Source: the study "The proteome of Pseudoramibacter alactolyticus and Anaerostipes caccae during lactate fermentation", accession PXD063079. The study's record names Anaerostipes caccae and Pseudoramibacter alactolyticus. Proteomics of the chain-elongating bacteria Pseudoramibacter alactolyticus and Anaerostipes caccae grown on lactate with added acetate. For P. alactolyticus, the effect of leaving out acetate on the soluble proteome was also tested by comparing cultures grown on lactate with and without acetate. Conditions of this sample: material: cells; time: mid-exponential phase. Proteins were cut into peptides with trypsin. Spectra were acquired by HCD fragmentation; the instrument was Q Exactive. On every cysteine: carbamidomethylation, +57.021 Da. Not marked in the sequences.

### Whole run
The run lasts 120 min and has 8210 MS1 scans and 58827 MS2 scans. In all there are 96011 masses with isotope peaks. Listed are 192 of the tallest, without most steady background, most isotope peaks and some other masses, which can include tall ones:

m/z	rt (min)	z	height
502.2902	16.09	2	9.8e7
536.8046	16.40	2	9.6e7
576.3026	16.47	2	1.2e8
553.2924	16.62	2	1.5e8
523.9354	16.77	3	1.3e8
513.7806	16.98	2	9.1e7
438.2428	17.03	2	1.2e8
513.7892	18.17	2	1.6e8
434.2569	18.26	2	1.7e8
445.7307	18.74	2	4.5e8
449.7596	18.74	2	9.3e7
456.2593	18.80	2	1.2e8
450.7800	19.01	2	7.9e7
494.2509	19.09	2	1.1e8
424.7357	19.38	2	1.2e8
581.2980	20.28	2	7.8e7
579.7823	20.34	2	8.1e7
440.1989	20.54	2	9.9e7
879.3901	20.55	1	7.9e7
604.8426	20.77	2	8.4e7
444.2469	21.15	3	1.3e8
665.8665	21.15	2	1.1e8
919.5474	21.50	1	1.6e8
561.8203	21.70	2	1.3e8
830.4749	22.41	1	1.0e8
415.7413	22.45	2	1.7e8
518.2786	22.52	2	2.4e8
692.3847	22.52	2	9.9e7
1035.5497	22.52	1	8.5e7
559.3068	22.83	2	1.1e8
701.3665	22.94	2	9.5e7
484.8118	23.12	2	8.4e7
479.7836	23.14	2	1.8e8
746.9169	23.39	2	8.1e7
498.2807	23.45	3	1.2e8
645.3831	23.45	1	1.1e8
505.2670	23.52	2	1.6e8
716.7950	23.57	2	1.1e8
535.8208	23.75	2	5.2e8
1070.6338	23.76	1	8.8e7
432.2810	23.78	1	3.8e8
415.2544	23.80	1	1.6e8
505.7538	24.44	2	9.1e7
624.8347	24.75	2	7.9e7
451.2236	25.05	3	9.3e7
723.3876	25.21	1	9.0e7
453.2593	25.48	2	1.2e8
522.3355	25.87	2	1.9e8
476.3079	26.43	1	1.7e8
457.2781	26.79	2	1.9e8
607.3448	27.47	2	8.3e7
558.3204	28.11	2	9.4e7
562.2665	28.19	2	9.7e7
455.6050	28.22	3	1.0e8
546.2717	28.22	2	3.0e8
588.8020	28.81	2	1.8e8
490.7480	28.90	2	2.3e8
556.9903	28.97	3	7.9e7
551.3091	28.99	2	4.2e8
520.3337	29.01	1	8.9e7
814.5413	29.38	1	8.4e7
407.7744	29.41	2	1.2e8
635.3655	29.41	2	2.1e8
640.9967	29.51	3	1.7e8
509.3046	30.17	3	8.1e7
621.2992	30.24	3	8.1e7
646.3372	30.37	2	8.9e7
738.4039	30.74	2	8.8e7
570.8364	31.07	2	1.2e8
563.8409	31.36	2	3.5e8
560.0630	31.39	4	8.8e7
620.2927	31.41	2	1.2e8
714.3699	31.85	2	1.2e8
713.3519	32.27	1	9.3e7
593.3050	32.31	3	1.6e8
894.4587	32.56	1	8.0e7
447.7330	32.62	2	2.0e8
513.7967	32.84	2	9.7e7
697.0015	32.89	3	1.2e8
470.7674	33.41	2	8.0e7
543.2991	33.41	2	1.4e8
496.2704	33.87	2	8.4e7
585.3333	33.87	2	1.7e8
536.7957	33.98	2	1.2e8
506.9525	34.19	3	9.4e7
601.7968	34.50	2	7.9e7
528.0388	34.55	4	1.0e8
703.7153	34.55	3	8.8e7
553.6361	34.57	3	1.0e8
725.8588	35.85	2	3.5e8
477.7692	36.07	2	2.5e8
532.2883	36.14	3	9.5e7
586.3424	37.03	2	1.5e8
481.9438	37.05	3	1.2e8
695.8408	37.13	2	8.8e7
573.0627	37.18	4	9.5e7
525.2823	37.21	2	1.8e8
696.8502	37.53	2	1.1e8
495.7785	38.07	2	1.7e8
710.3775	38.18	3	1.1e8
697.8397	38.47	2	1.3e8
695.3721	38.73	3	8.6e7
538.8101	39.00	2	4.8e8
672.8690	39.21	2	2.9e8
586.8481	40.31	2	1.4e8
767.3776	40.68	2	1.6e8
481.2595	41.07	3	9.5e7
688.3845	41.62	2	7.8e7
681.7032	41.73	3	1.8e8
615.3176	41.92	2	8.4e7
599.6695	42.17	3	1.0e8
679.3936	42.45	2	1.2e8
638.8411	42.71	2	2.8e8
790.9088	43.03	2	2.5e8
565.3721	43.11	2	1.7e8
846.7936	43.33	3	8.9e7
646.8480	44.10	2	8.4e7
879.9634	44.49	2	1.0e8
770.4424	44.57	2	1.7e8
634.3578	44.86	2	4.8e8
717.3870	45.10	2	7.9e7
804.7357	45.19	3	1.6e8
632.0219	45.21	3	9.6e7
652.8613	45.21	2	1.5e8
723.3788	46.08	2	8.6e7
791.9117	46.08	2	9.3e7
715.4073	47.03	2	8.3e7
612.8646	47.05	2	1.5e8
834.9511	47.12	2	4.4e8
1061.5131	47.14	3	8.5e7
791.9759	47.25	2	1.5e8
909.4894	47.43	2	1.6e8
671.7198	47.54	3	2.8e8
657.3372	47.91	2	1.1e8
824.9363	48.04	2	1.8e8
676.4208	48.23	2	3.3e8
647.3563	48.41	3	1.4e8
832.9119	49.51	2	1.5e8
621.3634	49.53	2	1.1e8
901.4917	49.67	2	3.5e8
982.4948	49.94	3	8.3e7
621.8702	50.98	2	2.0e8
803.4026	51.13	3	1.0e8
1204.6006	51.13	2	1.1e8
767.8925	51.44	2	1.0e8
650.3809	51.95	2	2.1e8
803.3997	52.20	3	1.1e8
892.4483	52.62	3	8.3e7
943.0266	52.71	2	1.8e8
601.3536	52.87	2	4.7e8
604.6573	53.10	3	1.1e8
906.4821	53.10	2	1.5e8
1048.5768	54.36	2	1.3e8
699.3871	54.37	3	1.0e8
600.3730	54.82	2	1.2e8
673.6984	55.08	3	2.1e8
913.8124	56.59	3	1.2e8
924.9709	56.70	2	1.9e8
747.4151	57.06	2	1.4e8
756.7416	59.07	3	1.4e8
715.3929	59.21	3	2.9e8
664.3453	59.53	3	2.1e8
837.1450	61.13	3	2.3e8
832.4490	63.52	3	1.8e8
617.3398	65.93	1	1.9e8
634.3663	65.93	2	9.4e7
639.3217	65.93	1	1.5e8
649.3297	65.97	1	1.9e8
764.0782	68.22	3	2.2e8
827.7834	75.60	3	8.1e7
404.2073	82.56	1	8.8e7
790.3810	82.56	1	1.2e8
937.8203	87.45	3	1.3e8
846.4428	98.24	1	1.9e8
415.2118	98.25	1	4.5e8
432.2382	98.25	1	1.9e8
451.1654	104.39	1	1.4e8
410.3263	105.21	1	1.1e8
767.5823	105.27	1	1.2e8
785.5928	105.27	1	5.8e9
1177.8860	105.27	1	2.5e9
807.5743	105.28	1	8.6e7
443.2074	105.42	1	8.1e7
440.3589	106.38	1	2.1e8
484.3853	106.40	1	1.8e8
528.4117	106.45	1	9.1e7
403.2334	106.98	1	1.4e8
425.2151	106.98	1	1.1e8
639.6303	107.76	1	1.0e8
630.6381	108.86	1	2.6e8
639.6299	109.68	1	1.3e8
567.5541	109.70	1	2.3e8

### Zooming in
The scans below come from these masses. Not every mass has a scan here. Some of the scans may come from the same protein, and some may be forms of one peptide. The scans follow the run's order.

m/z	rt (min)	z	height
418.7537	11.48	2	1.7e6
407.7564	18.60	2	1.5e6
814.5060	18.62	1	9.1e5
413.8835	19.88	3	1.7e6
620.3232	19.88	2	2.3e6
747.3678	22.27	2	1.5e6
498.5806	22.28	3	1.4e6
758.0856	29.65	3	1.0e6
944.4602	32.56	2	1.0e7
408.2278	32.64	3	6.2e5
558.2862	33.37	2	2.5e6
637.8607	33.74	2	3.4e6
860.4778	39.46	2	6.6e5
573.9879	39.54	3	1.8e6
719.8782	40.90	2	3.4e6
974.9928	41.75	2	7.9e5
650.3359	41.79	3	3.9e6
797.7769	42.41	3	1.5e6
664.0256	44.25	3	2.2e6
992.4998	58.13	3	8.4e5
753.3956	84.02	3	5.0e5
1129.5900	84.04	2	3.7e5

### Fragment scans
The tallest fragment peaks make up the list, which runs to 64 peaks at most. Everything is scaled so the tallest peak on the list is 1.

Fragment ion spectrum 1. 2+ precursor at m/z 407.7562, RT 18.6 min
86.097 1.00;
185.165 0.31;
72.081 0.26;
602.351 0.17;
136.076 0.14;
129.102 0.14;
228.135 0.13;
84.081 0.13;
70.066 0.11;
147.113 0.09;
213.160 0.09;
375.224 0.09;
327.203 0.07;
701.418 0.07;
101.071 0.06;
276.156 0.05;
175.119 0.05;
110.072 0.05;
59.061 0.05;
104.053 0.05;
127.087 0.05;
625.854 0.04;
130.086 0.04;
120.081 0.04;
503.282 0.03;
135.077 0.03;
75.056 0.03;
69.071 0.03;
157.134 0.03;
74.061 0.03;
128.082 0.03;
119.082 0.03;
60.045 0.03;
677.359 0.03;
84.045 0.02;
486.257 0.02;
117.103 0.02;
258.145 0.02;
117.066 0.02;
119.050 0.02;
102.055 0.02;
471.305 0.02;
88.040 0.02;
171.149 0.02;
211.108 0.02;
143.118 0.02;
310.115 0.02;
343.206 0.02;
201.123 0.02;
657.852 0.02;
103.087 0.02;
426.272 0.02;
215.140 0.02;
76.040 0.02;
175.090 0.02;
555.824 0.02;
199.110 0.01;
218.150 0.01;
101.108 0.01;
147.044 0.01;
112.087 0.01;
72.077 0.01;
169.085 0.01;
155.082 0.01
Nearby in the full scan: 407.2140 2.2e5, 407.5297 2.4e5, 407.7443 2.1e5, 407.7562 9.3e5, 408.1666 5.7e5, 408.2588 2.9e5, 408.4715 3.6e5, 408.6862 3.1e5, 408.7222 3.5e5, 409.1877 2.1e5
Annotation: imm(V) (72.081) | imm(E-H2O) (84.045) | imm(K-NH3) (84.081) | imm(L/I) (86.097) | imm(Q) (101.071) | imm(K) (101.108) | imm(E) (102.055) | y1-H2O (129.102) | y1-NH3 (130.086) | y1 (147.113) | a2 (185.165) | b2 (213.160) | internal VQ (228.135) | y2-H2O (258.145) | y2 (276.156) | internal VVQ (327.203) | y3 (375.224) | internal VVQV (426.272) | y4-NH3 (486.257) | y4 (503.282) | y5 (602.351) | y6 (701.418)
Best match: IVVQVEK, very strong
From: CoA transferase (ANACAC_03495, B0MIP0, Anaerostipes caccae)

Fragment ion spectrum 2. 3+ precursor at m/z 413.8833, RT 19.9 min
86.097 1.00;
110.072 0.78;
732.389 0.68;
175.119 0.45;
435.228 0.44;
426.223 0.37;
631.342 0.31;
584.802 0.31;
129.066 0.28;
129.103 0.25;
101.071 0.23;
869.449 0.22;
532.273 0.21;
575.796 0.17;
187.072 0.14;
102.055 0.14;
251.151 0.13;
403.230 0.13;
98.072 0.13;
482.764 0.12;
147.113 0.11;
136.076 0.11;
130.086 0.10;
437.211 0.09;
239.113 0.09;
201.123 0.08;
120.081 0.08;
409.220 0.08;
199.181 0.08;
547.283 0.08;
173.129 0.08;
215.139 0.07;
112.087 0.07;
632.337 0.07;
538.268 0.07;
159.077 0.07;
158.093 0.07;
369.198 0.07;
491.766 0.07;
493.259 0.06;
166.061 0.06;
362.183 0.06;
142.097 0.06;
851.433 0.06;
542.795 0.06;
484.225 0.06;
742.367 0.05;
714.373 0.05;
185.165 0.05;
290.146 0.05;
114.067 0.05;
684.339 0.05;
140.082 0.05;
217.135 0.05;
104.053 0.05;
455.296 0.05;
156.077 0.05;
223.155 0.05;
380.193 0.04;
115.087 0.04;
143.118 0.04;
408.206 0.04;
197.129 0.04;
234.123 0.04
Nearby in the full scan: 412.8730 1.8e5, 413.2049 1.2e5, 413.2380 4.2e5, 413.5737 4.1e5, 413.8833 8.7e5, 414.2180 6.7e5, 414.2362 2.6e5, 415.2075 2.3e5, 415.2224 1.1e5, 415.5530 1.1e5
Annotation: imm(L/I) (86.097) | a2 (101.071) | imm(E) (102.055) | imm(H) (110.072) | imm(R-NH3) (112.087) | b2 (129.066) | y1-NH3 (158.093) | internal GE-CO (159.077) | internal TV-CO (173.129) | y1 (175.119) | internal GE (187.072) | internal TV (201.123) | internal IH-CO (223.155) | internal HT (239.113) | internal IH (251.151) | y2 (290.146) | internal EIH-H2O (362.183) | internal EIH (380.193) | y3 (403.230) | precursor-NH3(3+) (408.206) | y7-H2O(2+) (426.223) | y7(2+) (435.228) | internal GEIH (437.211) | y8-H2O(2+) (482.764) | y8(2+) (491.766) | y4 (532.273) | y9-H2O(2+) (547.283) | y10-H2O(2+) (575.796) | y10(2+) (584.802) | y5 (631.342) | y6-H2O (714.373) | y6 (732.389) | y7-H2O (851.433) | y7 (869.449)
Best match: AGEIHTVELDR, very strong
From: 3-isopropylmalate dehydratase large subunit (leuC, B0MIT8, Anaerostipes caccae)
Likely also present: KLNVVSLDGHR (3+), giving y3 (369.198) | b4 (455.296) | y4 (484.225) | y6 (684.339)

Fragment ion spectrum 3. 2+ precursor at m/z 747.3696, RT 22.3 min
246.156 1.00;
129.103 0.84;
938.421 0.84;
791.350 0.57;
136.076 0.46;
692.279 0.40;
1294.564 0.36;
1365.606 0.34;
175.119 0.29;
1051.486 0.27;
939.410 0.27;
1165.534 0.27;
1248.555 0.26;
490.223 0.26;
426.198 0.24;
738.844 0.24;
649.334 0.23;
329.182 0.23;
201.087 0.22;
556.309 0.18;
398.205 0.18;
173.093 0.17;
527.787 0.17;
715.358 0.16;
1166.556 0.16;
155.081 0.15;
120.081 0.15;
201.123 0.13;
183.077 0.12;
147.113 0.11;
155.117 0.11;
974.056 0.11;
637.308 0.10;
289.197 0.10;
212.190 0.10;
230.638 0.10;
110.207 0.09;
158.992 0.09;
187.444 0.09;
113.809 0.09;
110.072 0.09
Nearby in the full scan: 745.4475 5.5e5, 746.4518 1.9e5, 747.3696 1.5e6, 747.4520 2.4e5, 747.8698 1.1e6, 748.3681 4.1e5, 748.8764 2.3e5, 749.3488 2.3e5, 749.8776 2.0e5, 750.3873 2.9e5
Annotation: imm(F) (120.081) | internal AE-CO (173.093) | y1 (175.119) | internal AE-H2O (183.077) | internal AE (201.087) | y2 (246.156) | b3 (329.182) | b4-NH3 (426.198) | y4 (490.223) | b5 (556.309) | y6 (692.279) | precursor-NH3(2+) (738.844) | y7 (791.350) | y8 (938.421) | y9 (1051.486) | y10 (1165.534) | b11 (1248.555) | y12 (1365.606)
Best match: KAENLFVSDEDAR, very strong
From: 3-isopropylmalate dehydratase large subunit (leuC, B0MIT8, Anaerostipes caccae)

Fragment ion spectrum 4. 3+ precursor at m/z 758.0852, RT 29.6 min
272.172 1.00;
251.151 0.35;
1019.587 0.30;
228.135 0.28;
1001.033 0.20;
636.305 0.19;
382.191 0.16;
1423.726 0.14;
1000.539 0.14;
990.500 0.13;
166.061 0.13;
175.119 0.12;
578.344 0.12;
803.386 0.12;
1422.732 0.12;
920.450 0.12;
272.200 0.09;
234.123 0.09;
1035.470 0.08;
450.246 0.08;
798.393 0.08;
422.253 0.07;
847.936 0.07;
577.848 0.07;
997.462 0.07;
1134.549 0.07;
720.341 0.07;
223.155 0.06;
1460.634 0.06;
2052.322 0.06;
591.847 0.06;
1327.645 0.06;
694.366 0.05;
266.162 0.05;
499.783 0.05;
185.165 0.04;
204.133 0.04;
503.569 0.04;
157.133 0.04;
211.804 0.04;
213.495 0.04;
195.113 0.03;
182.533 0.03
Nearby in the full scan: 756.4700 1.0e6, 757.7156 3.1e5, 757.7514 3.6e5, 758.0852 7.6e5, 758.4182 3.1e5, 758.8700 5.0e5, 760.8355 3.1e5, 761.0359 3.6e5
Annotation: a2 (157.133) | y1 (175.119) | y2 (272.172) | a5 (422.253) | b5 (450.246) | b6 (578.344) | b12(2+) (591.847) | y9 (990.500) | b20(2+) (1000.539) | b20(2+)+i (1001.033) | y13-NH3 (1423.726)
Best match: AIAGHKPGVITHVGLNTFADPR at M+1, strong
From: CoA transferase (ANACAC_03495, B0MIP0, Anaerostipes caccae)

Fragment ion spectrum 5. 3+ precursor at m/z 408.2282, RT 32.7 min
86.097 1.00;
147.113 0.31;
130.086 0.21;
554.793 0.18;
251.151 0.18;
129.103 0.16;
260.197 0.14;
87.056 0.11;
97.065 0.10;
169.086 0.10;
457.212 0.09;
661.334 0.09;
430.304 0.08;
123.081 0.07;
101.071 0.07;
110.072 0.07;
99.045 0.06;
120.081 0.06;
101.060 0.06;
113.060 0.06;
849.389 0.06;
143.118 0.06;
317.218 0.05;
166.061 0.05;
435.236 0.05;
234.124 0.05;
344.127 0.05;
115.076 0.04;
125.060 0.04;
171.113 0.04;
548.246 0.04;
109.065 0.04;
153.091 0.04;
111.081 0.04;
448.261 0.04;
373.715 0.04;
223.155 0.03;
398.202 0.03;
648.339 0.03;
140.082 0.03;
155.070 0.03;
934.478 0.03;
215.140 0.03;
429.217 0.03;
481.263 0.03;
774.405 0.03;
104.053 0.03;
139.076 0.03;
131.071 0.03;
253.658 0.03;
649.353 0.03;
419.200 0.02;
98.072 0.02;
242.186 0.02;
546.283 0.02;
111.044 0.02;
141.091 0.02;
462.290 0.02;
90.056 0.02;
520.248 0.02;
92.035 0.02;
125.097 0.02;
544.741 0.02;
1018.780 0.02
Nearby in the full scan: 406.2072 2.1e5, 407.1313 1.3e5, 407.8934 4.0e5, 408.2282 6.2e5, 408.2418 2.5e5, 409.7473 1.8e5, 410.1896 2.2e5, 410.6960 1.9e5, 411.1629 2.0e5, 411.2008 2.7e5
Annotation: imm(L/I) (86.097) | imm(M) (104.053) | imm(F) (120.081) | y1-H2O (129.103) | y1-NH3 (130.086) | internal GL-CO (143.118) | y1 (147.113) | internal GL (171.113) | y2-H2O (242.186) | y2 (260.197) | y3 (317.218) | y4 (448.261) | y8(2+) (481.263) | y9-NH3(2+) (546.283) | internal FRDE (548.246) | y9(2+) (554.793) | b5 (661.334) | b6 (774.405)
Best match: IFRDELMGLK at M+1, very strong
From: CoA transferase (ANACAC_03495, B0MIP0, Anaerostipes caccae)

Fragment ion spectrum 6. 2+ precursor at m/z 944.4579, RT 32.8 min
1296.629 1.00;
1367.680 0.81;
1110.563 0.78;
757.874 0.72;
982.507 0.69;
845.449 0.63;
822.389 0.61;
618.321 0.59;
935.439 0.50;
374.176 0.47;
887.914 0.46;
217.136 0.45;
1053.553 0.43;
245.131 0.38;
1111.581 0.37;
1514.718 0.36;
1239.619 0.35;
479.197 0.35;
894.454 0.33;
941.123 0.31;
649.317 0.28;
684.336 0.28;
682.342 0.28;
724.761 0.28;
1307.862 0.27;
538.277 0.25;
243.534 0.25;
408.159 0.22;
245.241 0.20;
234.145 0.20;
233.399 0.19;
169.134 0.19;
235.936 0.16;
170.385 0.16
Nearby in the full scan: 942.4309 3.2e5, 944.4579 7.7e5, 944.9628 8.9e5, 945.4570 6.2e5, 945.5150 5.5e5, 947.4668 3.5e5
Annotation: a2 (217.136) | b2 (245.131) | b3 (374.176) | internal MEF (408.159) | internal MEFA (479.197) | y5 (618.321) | y13(2+) (684.336) | y14(2+) (757.874) | y15(2+) (822.389) | y7 (845.449) | y16(2+) (887.914) | precursor-H2O(2+) (935.439) | y8 (982.507) | y9 (1053.553) | y10 (1110.563) | y11 (1239.619) | y12 (1296.629) | y13 (1367.680) | y14 (1514.718)
Best match: IMEFAGEGAHNLSINER, very strong
From: 3-isopropylmalate dehydratase large subunit (leuC, B0MIT8, Anaerostipes caccae)

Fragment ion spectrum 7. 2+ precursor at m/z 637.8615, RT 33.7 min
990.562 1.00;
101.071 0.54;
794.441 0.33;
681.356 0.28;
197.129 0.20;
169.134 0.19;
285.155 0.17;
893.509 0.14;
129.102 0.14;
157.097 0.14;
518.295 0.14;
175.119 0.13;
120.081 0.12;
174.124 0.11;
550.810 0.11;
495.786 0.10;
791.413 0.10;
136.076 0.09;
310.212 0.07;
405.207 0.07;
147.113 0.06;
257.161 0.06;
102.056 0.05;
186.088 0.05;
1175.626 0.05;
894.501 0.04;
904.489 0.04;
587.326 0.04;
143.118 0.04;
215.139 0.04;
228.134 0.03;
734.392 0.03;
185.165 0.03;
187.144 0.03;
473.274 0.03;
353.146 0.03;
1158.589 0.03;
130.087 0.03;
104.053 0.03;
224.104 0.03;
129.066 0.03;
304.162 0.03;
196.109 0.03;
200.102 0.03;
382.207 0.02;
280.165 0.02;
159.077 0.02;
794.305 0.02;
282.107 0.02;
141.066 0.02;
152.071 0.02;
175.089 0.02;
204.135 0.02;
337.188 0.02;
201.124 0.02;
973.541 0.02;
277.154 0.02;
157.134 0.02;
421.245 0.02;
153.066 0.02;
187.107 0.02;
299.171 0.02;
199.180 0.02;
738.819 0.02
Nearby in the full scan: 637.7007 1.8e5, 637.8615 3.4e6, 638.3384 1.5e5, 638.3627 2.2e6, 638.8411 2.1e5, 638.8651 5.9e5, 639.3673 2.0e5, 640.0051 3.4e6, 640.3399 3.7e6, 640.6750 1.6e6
Annotation: imm(Q) (101.071) | imm(E) (102.056) | a2 (129.102) | imm(Y) (136.076) | b2 (157.097) | internal PV-CO (169.134) | y1 (175.119) | internal GQ (186.088) | internal IT-CO (187.144) | internal PV (197.129) | internal IT (215.139) | a3 (257.161) | internal LY (277.154) | b3 (285.155) | y2 (304.162) | internal PVL (310.212) | b4 (382.207) | y3 (405.207) | internal PVLY (473.274) | y8(2+) (495.786) | y4 (518.295) | y9-H2O(2+) (550.810) | y5 (681.356) | y6 (794.441) | y7 (893.509) | y8-NH3 (973.541) | y8 (990.562)
Best match: VGQPVLYITER, very strong
From: CoA transferase (ANACAC_03495, B0MIP0, Anaerostipes caccae)

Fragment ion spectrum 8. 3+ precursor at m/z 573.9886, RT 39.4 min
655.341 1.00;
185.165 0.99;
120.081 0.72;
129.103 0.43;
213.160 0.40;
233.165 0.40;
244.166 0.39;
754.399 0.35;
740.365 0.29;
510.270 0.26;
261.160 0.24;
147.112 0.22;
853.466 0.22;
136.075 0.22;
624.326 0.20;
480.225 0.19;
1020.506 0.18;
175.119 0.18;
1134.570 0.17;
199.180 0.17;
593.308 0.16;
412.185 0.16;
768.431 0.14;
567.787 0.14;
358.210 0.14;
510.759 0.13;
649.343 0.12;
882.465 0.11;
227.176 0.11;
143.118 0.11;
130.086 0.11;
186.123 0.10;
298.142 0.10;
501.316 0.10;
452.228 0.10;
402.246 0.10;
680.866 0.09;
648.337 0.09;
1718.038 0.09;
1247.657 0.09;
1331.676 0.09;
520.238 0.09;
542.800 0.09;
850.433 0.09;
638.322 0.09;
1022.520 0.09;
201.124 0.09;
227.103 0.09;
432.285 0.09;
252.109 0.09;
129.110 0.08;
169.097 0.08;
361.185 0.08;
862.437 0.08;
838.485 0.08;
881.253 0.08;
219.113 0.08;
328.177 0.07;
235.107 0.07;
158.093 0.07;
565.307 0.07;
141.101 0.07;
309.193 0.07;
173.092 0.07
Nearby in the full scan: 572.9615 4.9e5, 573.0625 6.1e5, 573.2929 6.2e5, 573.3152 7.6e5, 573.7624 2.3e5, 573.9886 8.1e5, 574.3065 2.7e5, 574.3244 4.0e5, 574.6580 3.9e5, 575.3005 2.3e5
Annotation: imm(F) (120.081) | y1-H2O (129.103) | y1-NH3 (130.086) | internal PA-CO (141.101) | y1 (147.112) | internal PA (169.097) | a2 (185.165) | internal II-CO (199.180) | b2 (213.160) | internal II (227.176) | internal FI-CO (233.165) | y2 (244.166) | internal HN (252.109) | internal FI (261.160) | internal PAE (298.142) | y6(2+) (328.177) | y3 (358.210) | internal PAEN (412.185) | internal IDHN (480.225) | y9(2+) (510.270) | y10(2+) (567.787) | y11(2+) (624.326) | y6-NH3 (638.322) | y6 (655.341) | y12(2+) (680.866) | y13(2+) (754.399) | y7 (768.431) | b7 (838.485) | y8 (882.465) | y10 (1134.570) | y11 (1247.657)
Best match: LVFIIDHNIPAENPK, very strong
From: 3-isopropylmalate dehydratase large subunit (leuC, B0MIT8, Anaerostipes caccae)

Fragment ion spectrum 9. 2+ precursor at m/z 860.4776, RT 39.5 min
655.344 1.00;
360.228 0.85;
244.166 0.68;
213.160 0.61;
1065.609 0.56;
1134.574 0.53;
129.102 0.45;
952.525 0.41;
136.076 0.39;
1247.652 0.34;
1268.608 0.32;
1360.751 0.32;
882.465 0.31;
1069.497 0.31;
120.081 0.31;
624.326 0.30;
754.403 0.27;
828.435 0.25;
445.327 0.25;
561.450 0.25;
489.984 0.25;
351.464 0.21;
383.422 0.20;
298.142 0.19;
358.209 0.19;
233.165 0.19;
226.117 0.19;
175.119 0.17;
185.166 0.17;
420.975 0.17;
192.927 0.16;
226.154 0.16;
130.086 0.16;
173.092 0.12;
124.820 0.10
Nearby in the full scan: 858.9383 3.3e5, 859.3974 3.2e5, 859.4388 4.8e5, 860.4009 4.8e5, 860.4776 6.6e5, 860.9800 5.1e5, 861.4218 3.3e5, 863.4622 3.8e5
Same neutral mass as scan 8, at another charge and at about the same time. Shared peaks include that scan's y2, y3, y6, y8, y10, y11, y11(2+) and y13(2+).
Annotation: imm(F) (120.081) | y1-H2O (129.102) | y1-NH3 (130.086) | a2 (185.166) | b2 (213.160) | y2-H2O (226.154) | y2 (244.166) | internal PAE (298.142) | y3 (358.209) | b3 (360.228) | y11(2+) (624.326) | y6 (655.344) | y13(2+) (754.403) | y8 (882.465) | b8 (952.525) | b9 (1065.609) | y10 (1134.574) | y11 (1247.652)
Best match: LVFIIDHNIPAENPK, very strong
From: 3-isopropylmalate dehydratase large subunit (leuC, B0MIT8, Anaerostipes caccae)

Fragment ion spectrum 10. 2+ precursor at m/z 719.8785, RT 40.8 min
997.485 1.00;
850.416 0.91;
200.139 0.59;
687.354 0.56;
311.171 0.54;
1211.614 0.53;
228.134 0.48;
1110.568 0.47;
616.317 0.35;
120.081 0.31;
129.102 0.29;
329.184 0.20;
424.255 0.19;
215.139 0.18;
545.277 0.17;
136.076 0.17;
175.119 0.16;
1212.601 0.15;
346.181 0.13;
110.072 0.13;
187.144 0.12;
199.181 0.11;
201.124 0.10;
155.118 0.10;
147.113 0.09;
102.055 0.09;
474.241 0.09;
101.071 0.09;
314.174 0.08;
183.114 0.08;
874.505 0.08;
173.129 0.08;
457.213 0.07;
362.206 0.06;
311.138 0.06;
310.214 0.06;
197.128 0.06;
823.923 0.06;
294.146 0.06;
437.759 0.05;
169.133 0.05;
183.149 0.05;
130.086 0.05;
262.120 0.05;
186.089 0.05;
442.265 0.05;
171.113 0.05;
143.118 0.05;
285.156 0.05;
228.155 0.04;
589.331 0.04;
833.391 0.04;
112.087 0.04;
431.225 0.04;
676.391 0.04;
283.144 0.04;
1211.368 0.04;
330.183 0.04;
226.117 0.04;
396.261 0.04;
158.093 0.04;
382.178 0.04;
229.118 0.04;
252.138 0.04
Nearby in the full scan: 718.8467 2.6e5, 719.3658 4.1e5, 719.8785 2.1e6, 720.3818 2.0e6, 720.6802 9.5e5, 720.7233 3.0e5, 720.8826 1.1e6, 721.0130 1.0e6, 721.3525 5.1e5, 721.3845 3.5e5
Annotation: imm(Q) (101.071) | imm(R-NH3) (112.087) | imm(F) (120.081) | imm(Y) (136.076) | y1-NH3 (158.093) | y1 (175.119) | internal QG (186.089) | internal LT-CO (187.144) | internal LT-H2O (197.128) | a2 (200.139) | internal LT (215.139) | b2 (228.134) | internal FY-CO (283.144) | internal FY (311.138) | b3-H2O (311.171) | b3 (329.184) | y3 (346.181) | internal TLF (362.206) | internal FYA (382.178) | b4-H2O (424.255) | b4 (442.265) | y4-NH3 (457.213) | y4 (474.241) | y5 (545.277) | b5 (589.331) | y6 (616.317) | y7 (687.354) | y8-NH3 (833.391) | y8 (850.416) | y9 (997.485) | y10 (1110.568) | y11 (1211.614)
Best match: NLTLFYAAAQGNR, very strong
From: CoA transferase (ANACAC_03495, B0MIP0, Anaerostipes caccae)

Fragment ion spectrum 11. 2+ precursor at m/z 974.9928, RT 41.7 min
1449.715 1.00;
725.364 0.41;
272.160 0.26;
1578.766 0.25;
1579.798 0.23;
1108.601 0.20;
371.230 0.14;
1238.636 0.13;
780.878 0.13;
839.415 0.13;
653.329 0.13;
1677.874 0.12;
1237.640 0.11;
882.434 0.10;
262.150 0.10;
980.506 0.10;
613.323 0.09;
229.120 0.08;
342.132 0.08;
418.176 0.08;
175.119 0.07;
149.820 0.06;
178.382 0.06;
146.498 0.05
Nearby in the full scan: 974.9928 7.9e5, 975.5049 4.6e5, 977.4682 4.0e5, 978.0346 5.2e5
Annotation: y1 (175.119) | internal VE (229.120) | y2 (262.150) | b3 (272.160) | internal EPD (342.132) | b4 (371.230) | y5 (653.329) | y12(2+) (725.364) | y13-H2O(2+) (780.878) | y14(2+) (839.415) | y8 (980.506) | y9 (1108.601) | y10 (1237.640) | y10+i (1238.636) | y12 (1449.715) | y13 (1578.766)
Best match: TGIVEPDEKVVEYVESR, strong
From: 3-isopropylmalate dehydratase large subunit (leuC, B0MIT8, Anaerostipes caccae)

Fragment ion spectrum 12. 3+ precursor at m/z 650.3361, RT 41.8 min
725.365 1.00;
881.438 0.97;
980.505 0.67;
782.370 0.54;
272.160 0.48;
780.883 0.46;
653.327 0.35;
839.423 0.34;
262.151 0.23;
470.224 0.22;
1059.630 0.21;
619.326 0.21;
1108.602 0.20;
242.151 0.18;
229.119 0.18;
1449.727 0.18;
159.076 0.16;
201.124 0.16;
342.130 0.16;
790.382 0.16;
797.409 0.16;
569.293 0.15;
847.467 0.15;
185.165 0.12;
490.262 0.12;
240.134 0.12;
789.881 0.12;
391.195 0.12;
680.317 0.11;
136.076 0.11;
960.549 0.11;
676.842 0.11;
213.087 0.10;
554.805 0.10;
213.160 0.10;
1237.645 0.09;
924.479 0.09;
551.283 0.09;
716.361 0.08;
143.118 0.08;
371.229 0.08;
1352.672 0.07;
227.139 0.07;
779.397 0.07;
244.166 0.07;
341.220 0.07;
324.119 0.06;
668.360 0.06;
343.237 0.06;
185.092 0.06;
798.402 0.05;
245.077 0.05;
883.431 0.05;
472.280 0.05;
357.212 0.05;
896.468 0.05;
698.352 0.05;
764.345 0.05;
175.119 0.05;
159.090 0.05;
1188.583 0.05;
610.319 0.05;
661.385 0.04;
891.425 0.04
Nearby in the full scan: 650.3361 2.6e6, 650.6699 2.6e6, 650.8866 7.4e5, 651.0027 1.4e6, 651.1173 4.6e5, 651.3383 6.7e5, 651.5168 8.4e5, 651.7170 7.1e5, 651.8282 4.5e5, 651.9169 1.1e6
The same neutral mass as scan 11, in a different charge state and at about the same time. Shared peaks include scan 11's y2, y5, y8, y9, y10, y12, y12(2+) and y14(2+).
Annotation: imm(Y) (136.076) | b2 (159.076) | y1 (175.119) | internal PD-CO (185.092) | internal IV-CO (185.165) | internal VE-CO (201.124) | internal PD (213.087) | internal IV (213.160) | internal VE (229.119) | a3 (244.166) | internal DE (245.077) | y2 (262.151) | b3 (272.160) | internal EPD-H2O (324.119) | internal EPD (342.130) | a4 (343.237) | internal EKV (357.212) | b4 (371.229) | y3 (391.195) | internal PDEK (470.224) | y4 (490.262) | y9(2+) (554.805) | internal PDEKV (569.293) | y10-H2O(2+) (610.319) | y10(2+) (619.326) | y5 (653.327) | internal PDEKVV (668.360) | y11(2+) (676.842) | y12-H2O(2+) (716.361) | y12(2+) (725.365) | y13-H2O(2+) (780.883) | y6 (782.370) | y13(2+) (789.881) | y13(2+)+i (790.382) | y14(2+) (839.423) | y7 (881.438) | y16(2+) (924.479) | y8 (980.505) | y9 (1108.602) | y10 (1237.645) | y11 (1352.672) | y12 (1449.727)
Best match: TGIVEPDEKVVEYVESR, very strong
From: 3-isopropylmalate dehydratase large subunit (leuC, B0MIT8, Anaerostipes caccae)

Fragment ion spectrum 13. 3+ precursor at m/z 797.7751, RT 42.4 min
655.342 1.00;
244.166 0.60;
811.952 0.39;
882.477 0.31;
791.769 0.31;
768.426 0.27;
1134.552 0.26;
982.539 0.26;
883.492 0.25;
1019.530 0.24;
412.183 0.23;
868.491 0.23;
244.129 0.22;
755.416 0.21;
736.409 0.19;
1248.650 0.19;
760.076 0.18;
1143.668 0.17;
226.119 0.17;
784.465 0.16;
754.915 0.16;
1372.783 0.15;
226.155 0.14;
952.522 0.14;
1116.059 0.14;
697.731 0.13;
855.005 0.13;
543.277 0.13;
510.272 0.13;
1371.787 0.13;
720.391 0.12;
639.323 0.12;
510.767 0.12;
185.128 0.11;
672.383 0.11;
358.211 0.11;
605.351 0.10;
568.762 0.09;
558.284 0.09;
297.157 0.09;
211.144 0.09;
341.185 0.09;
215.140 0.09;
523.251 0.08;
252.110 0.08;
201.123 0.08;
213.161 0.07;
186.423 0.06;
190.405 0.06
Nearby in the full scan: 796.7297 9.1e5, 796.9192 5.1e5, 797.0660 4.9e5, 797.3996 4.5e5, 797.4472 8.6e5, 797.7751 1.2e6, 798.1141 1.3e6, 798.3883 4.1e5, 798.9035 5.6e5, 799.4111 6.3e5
Annotation: b2 (185.128) | internal IP (211.144) | internal LV (213.161) | y2-H2O (226.155) | y4(2+) (244.129) | y2 (244.166) | internal HN (252.110) | y3-NH3 (341.185) | y3 (358.211) | internal PAEN (412.183) | y9(2+) (510.272) | b5 (543.277) | y5 (558.284) | y6 (655.342) | b13(2+) (754.915) | b13(2+)+i (755.416) | y7 (768.426) | b7 (784.465) | precursor-NH3(3+) (791.769) | b14(2+) (811.952) | b15(2+) (868.491) | y8 (882.477) | b17(2+) (952.522) | y9 (1019.530) | y10 (1134.552) | b10 (1143.668) | b12 (1371.787) | b12+i (1372.783)
Best match: IADKDKLVFIIDHNIPAENPK at M+1, very strong
From: 3-isopropylmalate dehydratase large subunit (leuC, B0MIT8, Anaerostipes caccae)

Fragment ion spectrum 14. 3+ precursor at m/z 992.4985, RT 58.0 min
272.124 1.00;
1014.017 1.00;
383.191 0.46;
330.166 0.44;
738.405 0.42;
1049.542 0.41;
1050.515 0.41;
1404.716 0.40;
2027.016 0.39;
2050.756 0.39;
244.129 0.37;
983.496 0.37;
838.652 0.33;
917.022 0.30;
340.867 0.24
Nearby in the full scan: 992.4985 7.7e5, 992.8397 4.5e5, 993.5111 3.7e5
Annotation: a3 (244.129) | b3 (272.124) | internal TEV (330.166) | y18(2+) (1014.017) | y19(2+) (1049.542) | y18 (2027.016)
Best match: DGVYLTEVAP(ox)GIDIQTQIIDHMGFTPK at M+1, very weak; alternatively DGVYLTEVAPGIDIQTQIIDHM(ox)GFTPK at M+1, very weak
Too few site-determining ions to place the modification firmly.
From: CoA transferase (ANACAC_03495, B0MIP0, Anaerostipes caccae), if the peptide is right

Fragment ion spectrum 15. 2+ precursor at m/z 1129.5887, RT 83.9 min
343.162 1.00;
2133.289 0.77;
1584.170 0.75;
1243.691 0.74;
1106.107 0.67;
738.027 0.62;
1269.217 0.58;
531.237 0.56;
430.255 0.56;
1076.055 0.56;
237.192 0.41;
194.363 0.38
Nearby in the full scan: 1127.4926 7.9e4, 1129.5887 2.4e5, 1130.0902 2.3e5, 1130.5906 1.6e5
Annotation: b3 (343.162) | y11 (1243.691)
Best match: LNDITTEDIVDVIEILGEEK, weak
From: CoA transferase (ANACAC_03495, B0MIP0, Anaerostipes caccae), if the peptide is right

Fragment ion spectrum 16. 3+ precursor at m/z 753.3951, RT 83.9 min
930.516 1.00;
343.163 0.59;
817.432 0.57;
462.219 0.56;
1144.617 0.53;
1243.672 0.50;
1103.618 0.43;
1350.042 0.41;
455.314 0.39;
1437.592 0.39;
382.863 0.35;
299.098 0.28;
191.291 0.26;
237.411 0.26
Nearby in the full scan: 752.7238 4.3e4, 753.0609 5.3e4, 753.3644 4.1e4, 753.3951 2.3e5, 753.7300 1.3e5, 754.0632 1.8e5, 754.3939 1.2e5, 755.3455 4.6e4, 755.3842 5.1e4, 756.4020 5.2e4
Annotation: b3 (343.163) | y4 (462.219) | y7 (817.432) | y8 (930.516) | y10 (1144.617) | y11 (1243.672)
Best match: LNDITTEDIVDVIEILGEEK, strong
From: CoA transferase (ANACAC_03495, B0MIP0, Anaerostipes caccae)

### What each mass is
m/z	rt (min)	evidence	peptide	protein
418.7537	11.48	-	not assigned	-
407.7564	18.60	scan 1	IVVQVEK	CoA transferase (B0MIP0)
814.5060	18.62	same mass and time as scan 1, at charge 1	IVVQVEK	CoA transferase (B0MIP0)
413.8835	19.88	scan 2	AGEIHTVELDR	leuC
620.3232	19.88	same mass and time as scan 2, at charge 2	AGEIHTVELDR	leuC
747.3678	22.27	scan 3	KAENLFVSDEDAR	leuC
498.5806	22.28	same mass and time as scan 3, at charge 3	KAENLFVSDEDAR	leuC
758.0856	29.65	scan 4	AIAGHKPGVITHVGLNTFADPR at M+1	CoA transferase (B0MIP0)
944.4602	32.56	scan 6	IMEFAGEGAHNLSINER	leuC
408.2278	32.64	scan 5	IFRDELMGLK at M+1	CoA transferase (B0MIP0)
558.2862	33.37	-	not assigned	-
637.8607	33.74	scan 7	VGQPVLYITER	CoA transferase (B0MIP0)
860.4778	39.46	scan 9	LVFIIDHNIPAENPK	leuC
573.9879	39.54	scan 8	LVFIIDHNIPAENPK	leuC
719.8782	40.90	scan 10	NLTLFYAAAQGNR	CoA transferase (B0MIP0)
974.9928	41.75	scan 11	TGIVEPDEKVVEYVESR	leuC
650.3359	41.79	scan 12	TGIVEPDEKVVEYVESR	leuC
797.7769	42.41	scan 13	IADKDKLVFIIDHNIPAENPK at M+1	leuC
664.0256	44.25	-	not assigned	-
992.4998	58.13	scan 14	DGVYLTEVAP(ox)GIDIQTQIIDHMGFTPK at M+1 (only a guess)	CoA transferase (B0MIP0), if the peptide is right
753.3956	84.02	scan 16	LNDITTEDIVDVIEILGEEK	CoA transferase (B0MIP0)
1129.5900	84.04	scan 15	LNDITTEDIVDVIEILGEEK (uncertain)	CoA transferase (B0MIP0), if the peptide is right

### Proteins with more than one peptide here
- Scans 1, 4, 5, 7, 10 and 16: 6 peptides of CoA transferase (ANACAC_03495, B0MIP0, Anaerostipes caccae). These scans cover residues 52-64, 117-138, 144-163, 212-218, 452-462 and 508-517 of its 519 residues. Scans 14 and 15 may belong here too.
- Scans 2, 3, 6, 8, 9, 11, 12 and 13: 6 peptides of 3-isopropylmalate dehydratase large subunit (leuC, B0MIT8, Anaerostipes caccae). These scans cover residues 21-31, 55-75, 192-208, 222-238 and 241-253 of its 413 residues.